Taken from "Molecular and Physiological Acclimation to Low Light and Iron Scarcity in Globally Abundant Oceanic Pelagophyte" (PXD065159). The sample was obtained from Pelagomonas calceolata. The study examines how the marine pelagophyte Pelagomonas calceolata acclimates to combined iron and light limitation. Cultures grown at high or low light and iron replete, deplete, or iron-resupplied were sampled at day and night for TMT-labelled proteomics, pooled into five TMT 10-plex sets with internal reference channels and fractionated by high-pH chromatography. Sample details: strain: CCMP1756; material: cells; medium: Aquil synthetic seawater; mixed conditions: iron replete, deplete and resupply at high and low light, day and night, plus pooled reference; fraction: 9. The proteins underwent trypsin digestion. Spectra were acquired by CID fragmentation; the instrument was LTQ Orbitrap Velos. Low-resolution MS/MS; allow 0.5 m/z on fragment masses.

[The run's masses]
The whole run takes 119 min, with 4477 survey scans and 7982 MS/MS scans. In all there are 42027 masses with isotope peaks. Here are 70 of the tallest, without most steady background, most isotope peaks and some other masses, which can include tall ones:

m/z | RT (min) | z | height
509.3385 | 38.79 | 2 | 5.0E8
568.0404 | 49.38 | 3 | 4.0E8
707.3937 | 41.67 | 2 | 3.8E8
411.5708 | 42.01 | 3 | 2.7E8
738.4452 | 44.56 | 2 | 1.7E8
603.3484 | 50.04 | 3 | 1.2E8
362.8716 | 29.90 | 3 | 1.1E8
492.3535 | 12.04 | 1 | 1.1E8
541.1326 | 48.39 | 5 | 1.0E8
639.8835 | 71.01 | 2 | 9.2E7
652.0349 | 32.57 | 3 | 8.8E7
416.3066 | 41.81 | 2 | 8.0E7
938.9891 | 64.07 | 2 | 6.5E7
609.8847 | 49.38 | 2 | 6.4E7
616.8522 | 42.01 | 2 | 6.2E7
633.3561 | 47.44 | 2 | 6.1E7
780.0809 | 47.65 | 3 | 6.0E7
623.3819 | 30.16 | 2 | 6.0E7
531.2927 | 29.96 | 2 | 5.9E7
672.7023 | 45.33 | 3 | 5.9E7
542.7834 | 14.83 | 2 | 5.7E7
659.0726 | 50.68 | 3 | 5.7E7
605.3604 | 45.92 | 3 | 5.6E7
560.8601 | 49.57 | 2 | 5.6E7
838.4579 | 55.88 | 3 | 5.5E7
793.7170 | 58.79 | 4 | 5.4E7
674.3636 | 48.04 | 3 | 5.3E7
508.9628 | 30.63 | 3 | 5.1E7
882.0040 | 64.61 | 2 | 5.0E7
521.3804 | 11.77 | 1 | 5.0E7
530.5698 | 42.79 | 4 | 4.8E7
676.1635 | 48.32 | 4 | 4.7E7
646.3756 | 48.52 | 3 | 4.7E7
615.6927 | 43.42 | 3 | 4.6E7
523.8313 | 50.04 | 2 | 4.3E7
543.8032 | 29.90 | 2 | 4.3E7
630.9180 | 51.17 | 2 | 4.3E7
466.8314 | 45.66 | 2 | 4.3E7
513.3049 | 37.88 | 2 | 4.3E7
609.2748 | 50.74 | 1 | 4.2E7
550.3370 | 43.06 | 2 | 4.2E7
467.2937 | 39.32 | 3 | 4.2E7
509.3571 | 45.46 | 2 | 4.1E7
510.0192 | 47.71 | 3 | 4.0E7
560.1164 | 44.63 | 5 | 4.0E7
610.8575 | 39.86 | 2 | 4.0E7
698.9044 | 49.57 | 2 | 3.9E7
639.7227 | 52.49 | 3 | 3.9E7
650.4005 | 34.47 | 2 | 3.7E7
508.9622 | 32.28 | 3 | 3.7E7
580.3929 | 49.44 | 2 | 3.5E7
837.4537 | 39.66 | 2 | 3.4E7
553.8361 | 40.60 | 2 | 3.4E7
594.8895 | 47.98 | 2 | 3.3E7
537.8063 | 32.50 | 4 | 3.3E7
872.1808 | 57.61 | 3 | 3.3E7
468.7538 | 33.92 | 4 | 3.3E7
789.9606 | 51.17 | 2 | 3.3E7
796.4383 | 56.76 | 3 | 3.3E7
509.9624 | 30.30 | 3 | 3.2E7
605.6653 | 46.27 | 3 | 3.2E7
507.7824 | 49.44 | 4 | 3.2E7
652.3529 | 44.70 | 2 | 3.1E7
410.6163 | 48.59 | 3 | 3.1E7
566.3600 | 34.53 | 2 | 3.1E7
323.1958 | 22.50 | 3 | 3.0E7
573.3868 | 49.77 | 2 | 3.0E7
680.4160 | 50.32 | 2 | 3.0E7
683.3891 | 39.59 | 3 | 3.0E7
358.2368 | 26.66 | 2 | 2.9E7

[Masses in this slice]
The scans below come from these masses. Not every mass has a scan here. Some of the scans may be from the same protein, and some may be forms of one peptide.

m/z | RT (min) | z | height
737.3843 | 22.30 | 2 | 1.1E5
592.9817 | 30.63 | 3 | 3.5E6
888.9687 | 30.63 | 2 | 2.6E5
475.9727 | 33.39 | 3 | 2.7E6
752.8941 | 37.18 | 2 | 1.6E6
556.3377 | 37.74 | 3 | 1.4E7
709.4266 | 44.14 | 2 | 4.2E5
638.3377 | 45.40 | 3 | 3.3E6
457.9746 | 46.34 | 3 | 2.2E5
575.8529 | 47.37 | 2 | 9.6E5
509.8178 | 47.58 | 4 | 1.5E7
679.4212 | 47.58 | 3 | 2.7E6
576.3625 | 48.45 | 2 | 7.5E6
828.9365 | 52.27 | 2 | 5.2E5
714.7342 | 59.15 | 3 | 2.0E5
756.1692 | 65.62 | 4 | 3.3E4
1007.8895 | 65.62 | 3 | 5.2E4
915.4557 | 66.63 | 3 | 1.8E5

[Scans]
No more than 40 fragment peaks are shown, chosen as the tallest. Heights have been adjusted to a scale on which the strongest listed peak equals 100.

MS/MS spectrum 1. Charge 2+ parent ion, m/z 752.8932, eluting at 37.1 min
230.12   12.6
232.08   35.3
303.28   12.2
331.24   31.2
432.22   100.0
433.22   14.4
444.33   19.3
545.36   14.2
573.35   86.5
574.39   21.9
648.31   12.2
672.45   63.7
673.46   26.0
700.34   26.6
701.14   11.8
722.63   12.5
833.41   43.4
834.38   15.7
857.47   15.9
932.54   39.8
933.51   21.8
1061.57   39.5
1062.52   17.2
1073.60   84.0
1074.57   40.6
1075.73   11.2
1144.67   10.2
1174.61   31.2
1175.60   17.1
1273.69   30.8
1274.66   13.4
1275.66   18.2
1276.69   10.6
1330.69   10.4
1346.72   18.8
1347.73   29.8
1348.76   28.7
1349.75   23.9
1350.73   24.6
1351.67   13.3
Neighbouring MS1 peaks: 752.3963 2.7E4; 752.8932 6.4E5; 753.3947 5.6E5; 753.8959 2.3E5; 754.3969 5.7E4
Peptide candidates:
1. [TMT6plex]-TIEVANTDAEGR	0.99
Source protein: Cytosol aminopeptidase domain-containing protein (PCAL00307_LOCUS9378, A0A7S3ZU80)
Peak labels:
232.08 y2
303.28 a1
331.24 b1
432.22 y4
433.22 y4+i
444.33 b2
545.36 a3
573.35 b3
574.39 b3+i
648.31 y6
672.45 b4
673.46 b4+i
833.41 y8
834.38 y8+i
857.47 b6
932.54 y9
933.51 y9+i
1061.57 y10
1062.52 y10+i
1073.60 b8
1074.57 b8+i
1144.67 b9
1174.61 y11
1175.60 y11+i
1273.69 b10
1274.66 b10+i
1330.69 b11

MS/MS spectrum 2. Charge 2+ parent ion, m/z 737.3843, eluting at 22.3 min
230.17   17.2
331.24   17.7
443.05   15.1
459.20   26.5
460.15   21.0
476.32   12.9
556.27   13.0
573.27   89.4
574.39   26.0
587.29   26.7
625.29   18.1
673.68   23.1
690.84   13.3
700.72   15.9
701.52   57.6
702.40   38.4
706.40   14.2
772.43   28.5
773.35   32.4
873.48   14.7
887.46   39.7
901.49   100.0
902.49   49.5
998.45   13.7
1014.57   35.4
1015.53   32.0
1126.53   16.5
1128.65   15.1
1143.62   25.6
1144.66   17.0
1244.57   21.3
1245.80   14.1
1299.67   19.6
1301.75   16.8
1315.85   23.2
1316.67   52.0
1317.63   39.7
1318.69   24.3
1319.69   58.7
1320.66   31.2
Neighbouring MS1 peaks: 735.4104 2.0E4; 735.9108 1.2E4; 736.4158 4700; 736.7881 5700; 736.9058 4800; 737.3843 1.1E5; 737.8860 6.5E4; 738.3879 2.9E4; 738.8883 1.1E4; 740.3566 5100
Peptide candidates:
1. [TMT6plex]-TQQNAELNNGR	0.99
Source protein: Uncharacterized protein (PECAL_5P20630, A0A8J2X2D1)
Peak labels:
331.24 b1
459.20 b2
556.27 y5-NH3
573.27 y5
574.39 y5+i
587.29 b3
701.52 b4
702.40 y6
772.43 b5
773.35 y7
873.48 a6
887.46 y8
901.49 b6
902.49 b6+i
998.45 y9-NH3
1014.57 b7
1015.53 y9
1126.53 y10-NH3
1128.65 b8
1143.62 y10
1144.66 y10+i
1299.67 b10

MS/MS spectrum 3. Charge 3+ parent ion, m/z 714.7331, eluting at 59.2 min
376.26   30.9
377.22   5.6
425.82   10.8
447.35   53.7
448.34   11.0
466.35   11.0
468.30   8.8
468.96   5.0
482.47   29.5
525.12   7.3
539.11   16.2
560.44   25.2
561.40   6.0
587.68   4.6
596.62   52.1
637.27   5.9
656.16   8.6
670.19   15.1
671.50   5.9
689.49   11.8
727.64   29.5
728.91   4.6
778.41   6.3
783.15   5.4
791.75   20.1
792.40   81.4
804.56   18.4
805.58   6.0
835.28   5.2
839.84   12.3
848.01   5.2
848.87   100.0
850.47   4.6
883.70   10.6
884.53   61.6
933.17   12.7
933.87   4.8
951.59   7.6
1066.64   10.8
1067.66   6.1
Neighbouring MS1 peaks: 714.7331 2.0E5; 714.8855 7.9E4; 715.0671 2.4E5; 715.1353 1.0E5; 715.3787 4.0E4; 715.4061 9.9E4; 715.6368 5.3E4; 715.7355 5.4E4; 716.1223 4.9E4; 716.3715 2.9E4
Peptide candidates:
1. [TMT6plex]-VHPETGLIDFDELAK[TMT6plex]	0.99
Source protein: Serine hydroxymethyltransferase (PECAL_5P21750, A0A8J2X2G0)
Peak labels:
376.26 y1
377.22 y1+i
425.82 b6^2
447.35 y2
466.35 b2
482.47 b7^2
539.11 b8^2
560.44 y3
561.40 y3+i
596.62 b9^2
670.19 b10^2
671.50 y4-H2O
689.49 y4
727.64 b11^2
792.40 b12^2
804.56 y5
805.58 y5+i
848.87 b13^2
850.47 b6
951.59 y6
1066.64 y7
1067.66 y7+i

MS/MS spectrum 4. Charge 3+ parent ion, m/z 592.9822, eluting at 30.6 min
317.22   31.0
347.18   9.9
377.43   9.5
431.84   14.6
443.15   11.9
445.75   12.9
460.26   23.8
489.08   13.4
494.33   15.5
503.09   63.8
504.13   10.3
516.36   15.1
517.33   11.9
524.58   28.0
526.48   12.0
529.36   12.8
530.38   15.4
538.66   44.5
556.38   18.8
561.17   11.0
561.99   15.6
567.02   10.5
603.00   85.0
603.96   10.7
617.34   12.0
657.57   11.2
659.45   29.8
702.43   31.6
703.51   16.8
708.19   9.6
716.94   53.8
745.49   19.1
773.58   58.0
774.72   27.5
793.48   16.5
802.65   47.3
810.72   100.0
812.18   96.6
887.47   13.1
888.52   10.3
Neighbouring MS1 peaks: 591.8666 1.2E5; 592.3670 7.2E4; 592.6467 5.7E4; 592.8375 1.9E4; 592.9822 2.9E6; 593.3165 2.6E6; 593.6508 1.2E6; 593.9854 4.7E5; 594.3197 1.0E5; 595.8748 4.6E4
Peptide candidates:
1. [TMT6plex]-FRTQQNAELNNGR	0.99
Source protein: Uncharacterized protein (PECAL_5P20630, A0A8J2X2D1)
Peak labels:
377.43 b1
445.75 b5^2
460.26 y4
503.09 b6^2
516.36 b2-NH3
538.66 b7^2
556.38 y5-NH3
603.00 b8^2
617.34 b3-NH3
659.45 b9^2
702.43 y6
703.51 y6+i
745.49 b4-NH3
773.58 b11^2 or y7
887.47 y8

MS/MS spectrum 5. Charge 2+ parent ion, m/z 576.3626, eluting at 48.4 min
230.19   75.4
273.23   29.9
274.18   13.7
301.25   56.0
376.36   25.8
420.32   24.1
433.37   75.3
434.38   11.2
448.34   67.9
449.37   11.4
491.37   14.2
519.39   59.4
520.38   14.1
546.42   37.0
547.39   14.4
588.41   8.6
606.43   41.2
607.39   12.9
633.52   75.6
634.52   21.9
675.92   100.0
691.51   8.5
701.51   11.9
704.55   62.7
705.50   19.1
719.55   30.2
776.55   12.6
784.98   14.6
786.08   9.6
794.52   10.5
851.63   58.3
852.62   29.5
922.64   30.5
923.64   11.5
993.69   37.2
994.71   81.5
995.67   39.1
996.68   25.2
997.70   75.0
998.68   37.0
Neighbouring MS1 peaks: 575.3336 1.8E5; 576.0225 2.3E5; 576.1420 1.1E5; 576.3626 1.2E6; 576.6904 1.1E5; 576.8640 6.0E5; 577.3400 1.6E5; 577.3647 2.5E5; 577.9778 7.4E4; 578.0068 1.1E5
Peptide candidates:
1. [TMT6plex]-AFASLGK[TMT6plex]	0.99
Source protein: Uncharacterized protein (PECAL_5P20630, A0A8J2X2D1)
Peak labels:
273.23 a1
301.25 b1
376.36 y1
420.32 a2
433.37 y2
434.38 y2+i
448.34 b2
449.37 b2+i
491.37 a3
519.39 b3
520.38 b3+i
546.42 y3
547.39 y3+i
588.41 b4-H2O
606.43 b4
607.39 b4+i
633.52 y4
634.52 y4+i
691.51 a5
701.51 b5-H2O
704.55 y5
705.50 y5+i
719.55 b5
776.55 b6
851.63 y6
852.62 y6+i

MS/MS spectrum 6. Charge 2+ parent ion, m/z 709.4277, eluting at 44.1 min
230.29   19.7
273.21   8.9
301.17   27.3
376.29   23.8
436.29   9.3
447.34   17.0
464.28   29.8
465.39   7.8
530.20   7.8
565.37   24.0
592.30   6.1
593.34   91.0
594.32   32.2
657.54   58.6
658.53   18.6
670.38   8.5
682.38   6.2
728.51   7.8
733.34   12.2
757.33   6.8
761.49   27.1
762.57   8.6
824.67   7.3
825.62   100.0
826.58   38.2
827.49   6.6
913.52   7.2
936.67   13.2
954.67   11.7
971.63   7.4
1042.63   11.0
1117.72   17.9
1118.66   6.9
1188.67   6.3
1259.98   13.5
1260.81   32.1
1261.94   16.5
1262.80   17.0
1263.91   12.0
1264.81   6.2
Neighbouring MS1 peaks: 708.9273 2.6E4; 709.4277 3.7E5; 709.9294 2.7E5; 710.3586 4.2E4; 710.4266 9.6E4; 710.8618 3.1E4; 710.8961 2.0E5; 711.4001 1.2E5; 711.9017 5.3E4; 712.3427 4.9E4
Peptide candidates:
1. [TMT6plex]-AYEPAPLAK[TMT6plex]	0.99
Source protein: Uncharacterized protein (PECAL_4P22380, A0A8J2WPB9)
Peak labels:
273.21 a1
301.17 b1
376.29 y1
436.29 a2
447.34 y2
464.28 b2
465.39 b2+i
565.37 a3
593.34 b3
594.32 b3+i
657.54 y4
658.53 y4+i
728.51 y5
761.49 b5
762.57 b5+i
825.62 y6
826.58 y6+i
936.67 y7-H2O
954.67 y7
971.63 b7
1042.63 b8
1117.72 y8
1118.66 y8+i

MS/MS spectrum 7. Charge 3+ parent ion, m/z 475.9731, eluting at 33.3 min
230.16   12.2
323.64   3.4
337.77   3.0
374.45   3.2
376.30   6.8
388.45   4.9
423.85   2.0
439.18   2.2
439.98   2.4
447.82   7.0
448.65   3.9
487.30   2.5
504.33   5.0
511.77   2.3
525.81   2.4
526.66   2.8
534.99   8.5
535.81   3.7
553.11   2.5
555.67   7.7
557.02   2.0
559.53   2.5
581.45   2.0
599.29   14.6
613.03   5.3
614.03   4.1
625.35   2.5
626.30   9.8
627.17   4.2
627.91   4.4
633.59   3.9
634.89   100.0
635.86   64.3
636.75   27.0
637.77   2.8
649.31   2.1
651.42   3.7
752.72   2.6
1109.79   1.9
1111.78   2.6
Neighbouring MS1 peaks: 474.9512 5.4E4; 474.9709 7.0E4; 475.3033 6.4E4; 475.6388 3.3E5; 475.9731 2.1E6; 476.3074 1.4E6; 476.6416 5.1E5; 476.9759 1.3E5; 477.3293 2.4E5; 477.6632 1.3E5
Peptide candidates: not identified

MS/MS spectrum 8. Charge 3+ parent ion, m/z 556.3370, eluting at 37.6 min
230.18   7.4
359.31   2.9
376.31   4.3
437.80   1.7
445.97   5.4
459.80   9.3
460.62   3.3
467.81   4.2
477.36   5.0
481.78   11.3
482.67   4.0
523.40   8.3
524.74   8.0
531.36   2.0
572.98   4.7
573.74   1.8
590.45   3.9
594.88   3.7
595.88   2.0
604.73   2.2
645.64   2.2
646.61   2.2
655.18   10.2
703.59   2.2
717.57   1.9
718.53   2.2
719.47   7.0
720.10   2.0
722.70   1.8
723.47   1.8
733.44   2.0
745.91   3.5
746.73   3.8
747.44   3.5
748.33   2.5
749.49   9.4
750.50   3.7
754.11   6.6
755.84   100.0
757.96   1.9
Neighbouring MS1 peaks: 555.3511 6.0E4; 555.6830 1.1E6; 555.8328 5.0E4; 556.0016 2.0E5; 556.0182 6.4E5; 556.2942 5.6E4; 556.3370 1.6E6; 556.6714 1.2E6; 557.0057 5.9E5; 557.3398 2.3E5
Peptide candidates:
1. [TMT6plex]-ETTK[TMT6plex]PEFK[TMT6plex]	0.98
Source protein: Serine hydroxymethyltransferase (PECAL_5P21750, A0A8J2X2G0)
Peak labels:
376.31 y1
459.80 b4^2
523.40 y2
572.98 b6^2
655.18 y7^2
749.49 y4
750.50 y4+i

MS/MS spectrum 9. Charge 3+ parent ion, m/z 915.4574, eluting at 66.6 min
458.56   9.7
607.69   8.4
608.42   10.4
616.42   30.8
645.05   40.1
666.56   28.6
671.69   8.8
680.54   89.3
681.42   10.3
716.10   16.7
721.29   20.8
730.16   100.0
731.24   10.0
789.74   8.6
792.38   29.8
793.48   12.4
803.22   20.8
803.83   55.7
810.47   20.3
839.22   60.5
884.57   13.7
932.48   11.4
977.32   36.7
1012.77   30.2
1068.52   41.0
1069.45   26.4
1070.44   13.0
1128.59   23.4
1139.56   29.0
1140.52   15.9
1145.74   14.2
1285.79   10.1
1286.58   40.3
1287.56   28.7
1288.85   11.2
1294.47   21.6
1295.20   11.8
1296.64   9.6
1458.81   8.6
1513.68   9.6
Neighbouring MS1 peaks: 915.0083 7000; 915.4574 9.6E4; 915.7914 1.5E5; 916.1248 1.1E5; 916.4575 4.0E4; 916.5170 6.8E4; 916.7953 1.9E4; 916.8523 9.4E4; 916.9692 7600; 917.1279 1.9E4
Peptide candidates:
1. [TMT6plex]-SSLRENSVEGAVFAFEALC[Carbamidomethyl]GSER	0.99
Source protein: AAA+ ATPase domain-containing protein (PECAL_4P05640, A0A8J2WZ47)
Peak labels:
616.42 b9^2
645.05 b10^2
680.54 b11^2
721.29 y6
730.16 b12^2
792.38 y7
793.48 y7+i
803.83 b13^2
810.47 y22^3
839.22 b14^2
977.32 b16^2
1012.77 b17^2
1068.52 y9
1069.45 y9+i
1139.56 y10
1140.52 y10+i
1285.79 b22^2
1286.58 y11
1287.56 y11+i
1458.81 b12
1513.68 y14

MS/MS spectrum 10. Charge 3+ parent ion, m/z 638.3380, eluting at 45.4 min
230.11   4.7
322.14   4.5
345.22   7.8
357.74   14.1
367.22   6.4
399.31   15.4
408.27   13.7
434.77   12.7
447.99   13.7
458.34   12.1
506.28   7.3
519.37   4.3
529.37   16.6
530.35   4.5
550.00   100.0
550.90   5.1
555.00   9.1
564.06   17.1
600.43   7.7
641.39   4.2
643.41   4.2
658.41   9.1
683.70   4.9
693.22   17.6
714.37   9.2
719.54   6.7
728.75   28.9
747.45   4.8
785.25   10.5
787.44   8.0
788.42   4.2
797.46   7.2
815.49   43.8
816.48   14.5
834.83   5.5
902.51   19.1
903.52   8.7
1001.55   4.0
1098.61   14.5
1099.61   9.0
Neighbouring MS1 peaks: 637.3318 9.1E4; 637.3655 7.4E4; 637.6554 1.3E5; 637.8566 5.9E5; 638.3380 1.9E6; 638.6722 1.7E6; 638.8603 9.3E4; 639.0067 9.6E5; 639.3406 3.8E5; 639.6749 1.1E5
Peptide candidates:
1. [TMT6plex]-HFEATPVDEEAIVAR	0.99
Source protein: SGF29 C-terminal domain-containing protein (PECAL_3P07610, A0A8J2SEZ6)
Peak labels:
322.14 b3^2
345.22 y3
357.74 b4^2
367.22 b1
408.27 b5^2
458.34 y4
506.28 b7^2
529.37 y5
530.35 y5+i
550.00 y10^2
555.00 b8-H2O^2
564.06 b8^2
600.43 y11^2
641.39 y6-NH3
643.41 b3
658.41 y6
693.22 b10^2
714.37 b4
719.54 b11-H2O^2
728.75 b11^2
785.25 b12^2
787.44 y7
788.42 y7+i
797.46 b5-H2O
815.49 b5
816.48 b5+i
902.51 y8
903.52 y8+i
1001.55 y9
1098.61 y10
1099.61 y10+i

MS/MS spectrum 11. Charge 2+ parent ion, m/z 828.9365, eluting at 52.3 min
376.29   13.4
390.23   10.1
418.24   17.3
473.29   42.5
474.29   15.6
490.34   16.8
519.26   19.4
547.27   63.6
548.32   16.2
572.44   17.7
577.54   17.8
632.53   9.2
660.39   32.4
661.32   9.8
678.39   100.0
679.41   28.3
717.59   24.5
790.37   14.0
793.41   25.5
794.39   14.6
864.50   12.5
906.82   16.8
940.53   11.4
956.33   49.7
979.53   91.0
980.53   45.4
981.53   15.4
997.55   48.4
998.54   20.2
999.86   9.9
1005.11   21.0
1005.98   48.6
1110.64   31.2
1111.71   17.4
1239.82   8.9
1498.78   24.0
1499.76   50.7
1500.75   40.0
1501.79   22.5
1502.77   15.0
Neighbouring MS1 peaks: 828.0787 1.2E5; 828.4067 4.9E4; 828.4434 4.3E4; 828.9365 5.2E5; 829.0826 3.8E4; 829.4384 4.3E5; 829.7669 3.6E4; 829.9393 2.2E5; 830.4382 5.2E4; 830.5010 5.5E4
Peptide candidates:
1. [TMT6plex]-GMELGFDTSGGK[TMT6plex]	0.99
Source protein: Chalcone isomerase domain-containing protein (PCAL00307_LOCUS12289, A0A7S3ZXI6)
Peak labels:
376.29 y1
390.23 a2
418.24 b2
473.29 y3-NH3
474.29 y3-NH3+i
490.34 y3
519.26 a3
547.27 b3
548.32 b3+i
577.54 y4
660.39 b4
661.32 b4+i
678.39 y5
679.41 y5+i
717.59 b5
793.41 y6
794.39 y6+i
864.50 b6
940.53 y7
979.53 b7
980.53 b7+i
997.55 y8
998.54 y8+i
1110.64 y9
1111.71 y9+i
1239.82 y10

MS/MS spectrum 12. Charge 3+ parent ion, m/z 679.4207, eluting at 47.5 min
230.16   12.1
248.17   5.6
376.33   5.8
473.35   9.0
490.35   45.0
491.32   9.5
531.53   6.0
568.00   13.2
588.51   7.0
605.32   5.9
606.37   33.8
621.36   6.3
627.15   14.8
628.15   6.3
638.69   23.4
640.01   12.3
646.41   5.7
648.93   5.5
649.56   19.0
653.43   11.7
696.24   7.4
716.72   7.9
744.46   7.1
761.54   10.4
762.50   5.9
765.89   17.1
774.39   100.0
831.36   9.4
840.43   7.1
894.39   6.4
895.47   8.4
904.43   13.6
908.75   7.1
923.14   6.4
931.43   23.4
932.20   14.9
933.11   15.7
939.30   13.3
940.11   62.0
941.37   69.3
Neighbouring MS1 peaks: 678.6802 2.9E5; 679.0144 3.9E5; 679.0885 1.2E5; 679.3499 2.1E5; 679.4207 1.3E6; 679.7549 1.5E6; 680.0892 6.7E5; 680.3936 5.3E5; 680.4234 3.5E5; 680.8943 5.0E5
Peptide candidates:
1. [TMT6plex]-FLRDTIK[TMT6plex]VDNK[TMT6plex]	0.99
Source protein: Large ribosomal subunit protein eL22 (PECAL_4P18120, A0A8J2SX09)
Peak labels:
376.33 y1
473.35 y2-NH3 or b2-NH3
490.35 y2 or b2
531.53 y5^2
605.32 y3
638.69 y7^2
646.41 b3
696.24 y8^2
716.72 b8^2
744.46 b4-NH3
761.54 b4
762.50 b4+i
774.39 y9^2 or b9^2
831.36 b10^2

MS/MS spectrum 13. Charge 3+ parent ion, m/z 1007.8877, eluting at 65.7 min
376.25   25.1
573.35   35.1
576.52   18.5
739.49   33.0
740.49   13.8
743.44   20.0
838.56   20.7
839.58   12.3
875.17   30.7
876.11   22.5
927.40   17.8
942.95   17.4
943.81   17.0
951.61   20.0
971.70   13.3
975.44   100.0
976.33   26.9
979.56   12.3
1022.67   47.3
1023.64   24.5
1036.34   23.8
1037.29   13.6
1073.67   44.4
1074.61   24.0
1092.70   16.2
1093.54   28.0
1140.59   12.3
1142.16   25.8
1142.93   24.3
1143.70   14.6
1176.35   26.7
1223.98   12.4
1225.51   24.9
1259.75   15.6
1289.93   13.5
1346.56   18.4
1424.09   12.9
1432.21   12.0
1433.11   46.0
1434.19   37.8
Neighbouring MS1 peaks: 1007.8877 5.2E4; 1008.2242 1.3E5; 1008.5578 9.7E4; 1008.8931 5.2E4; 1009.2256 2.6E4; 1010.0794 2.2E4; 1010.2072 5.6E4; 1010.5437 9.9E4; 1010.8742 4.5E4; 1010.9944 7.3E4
Peptide candidates:
1. [TMT6plex]-TIEVANTDAEGRLTLADALVYAEK[TMT6plex]	0.99
Source protein: Cytosol aminopeptidase domain-containing protein (PCAL00307_LOCUS9378, A0A7S3ZU80)
Peak labels:
376.25 y1
573.35 b3
576.52 y3
739.49 y4
740.49 y4+i
743.44 b5
838.56 y5
875.17 y14^2
942.95 b16^2
951.61 y6
975.44 y16^2
1022.67 y7
1023.64 y7+i
1036.34 b18^2
1073.67 b8
1074.61 b8+i
1092.70 b19^2
1140.59 y19^2
1142.16 b20^2
1223.98 b21^2
1225.51 y21^2
1289.93 y22^2
1346.56 y23^2

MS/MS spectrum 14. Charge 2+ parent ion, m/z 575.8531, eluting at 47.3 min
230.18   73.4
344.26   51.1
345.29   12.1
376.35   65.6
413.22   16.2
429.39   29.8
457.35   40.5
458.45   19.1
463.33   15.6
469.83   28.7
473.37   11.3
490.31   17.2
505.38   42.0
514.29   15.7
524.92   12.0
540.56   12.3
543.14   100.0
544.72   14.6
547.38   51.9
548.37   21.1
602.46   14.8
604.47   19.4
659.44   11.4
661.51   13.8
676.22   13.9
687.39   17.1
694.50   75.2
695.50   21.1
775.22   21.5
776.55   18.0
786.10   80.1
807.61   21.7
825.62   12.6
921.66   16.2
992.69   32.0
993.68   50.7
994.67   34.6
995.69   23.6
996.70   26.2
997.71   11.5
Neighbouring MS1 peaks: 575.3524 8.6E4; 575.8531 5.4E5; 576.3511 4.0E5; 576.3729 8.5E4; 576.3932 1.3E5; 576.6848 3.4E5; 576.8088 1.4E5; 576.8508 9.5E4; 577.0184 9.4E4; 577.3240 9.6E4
Peptide candidates: not identified

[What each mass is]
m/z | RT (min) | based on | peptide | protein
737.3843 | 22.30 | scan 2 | [TMT6plex]-TQQNAELNNGR | Uncharacterized protein (A0A8J2X2D1)
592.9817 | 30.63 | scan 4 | [TMT6plex]-FRTQQNAELNNGR | Uncharacterized protein (A0A8J2X2D1)
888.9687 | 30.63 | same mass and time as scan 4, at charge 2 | [TMT6plex]-FRTQQNAELNNGR | Uncharacterized protein (A0A8J2X2D1)
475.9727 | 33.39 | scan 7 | unassigned | -
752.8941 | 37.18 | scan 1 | [TMT6plex]-TIEVANTDAEGR | Cytosol aminopeptidase domain-containing protein (A0A7S3ZU80)
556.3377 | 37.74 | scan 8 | [TMT6plex]-ETTK[TMT6plex]PEFK[TMT6plex] | Serine hydroxymethyltransferase (A0A8J2X2G0)
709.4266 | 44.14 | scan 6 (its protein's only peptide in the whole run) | [TMT6plex]-AYEPAPLAK[TMT6plex] | Uncharacterized protein (A0A8J2WPB9) (rests on one peptide)
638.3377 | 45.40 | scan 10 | [TMT6plex]-HFEATPVDEEAIVAR | SGF29 C-terminal domain-containing protein (A0A8J2SEZ6)
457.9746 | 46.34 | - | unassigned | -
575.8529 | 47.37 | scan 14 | unassigned | -
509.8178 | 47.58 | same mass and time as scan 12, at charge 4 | [TMT6plex]-FLRDTIK[TMT6plex]VDNK[TMT6plex] | Large ribosomal subunit protein eL22 (A0A8J2SX09)
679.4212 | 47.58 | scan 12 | [TMT6plex]-FLRDTIK[TMT6plex]VDNK[TMT6plex] | Large ribosomal subunit protein eL22 (A0A8J2SX09)
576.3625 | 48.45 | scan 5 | [TMT6plex]-AFASLGK[TMT6plex] | Uncharacterized protein (A0A8J2X2D1)
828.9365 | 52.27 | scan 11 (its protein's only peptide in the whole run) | [TMT6plex]-GMELGFDTSGGK[TMT6plex] | Chalcone isomerase domain-containing protein (A0A7S3ZXI6) (rests on one peptide)
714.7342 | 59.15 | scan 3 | [TMT6plex]-VHPETGLIDFDELAK[TMT6plex] | Serine hydroxymethyltransferase (A0A8J2X2G0)
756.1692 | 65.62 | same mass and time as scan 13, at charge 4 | [TMT6plex]-TIEVANTDAEGRLTLADALVYAEK[TMT6plex] | Cytosol aminopeptidase domain-containing protein (A0A7S3ZU80)
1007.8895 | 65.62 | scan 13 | [TMT6plex]-TIEVANTDAEGRLTLADALVYAEK[TMT6plex] | Cytosol aminopeptidase domain-containing protein (A0A7S3ZU80)
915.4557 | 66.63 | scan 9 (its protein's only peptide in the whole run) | [TMT6plex]-SSLRENSVEGAVFAFEALC[Carbamidomethyl]GSER | AAA+ ATPase domain-containing protein (A0A8J2WZ47) (rests on one peptide)

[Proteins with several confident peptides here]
- Scans 1 and 13: 2 peptides of Cytosol aminopeptidase domain-containing protein (PCAL00307_LOCUS9378, A0A7S3ZU80). These scans cover residues 414-437 of its 574 residues.
- Scans 2, 4 and 5: 3 peptides of Uncharacterized protein (PECAL_5P20630, A0A8J2X2D1). These scans cover residues 150-156 and 233-245 of its 282 residues.
- Scans 3 and 8: 2 peptides of Serine hydroxymethyltransferase (PECAL_5P21750, A0A8J2X2G0). These scans cover residues 216-230 and 348-355 of its 515 residues.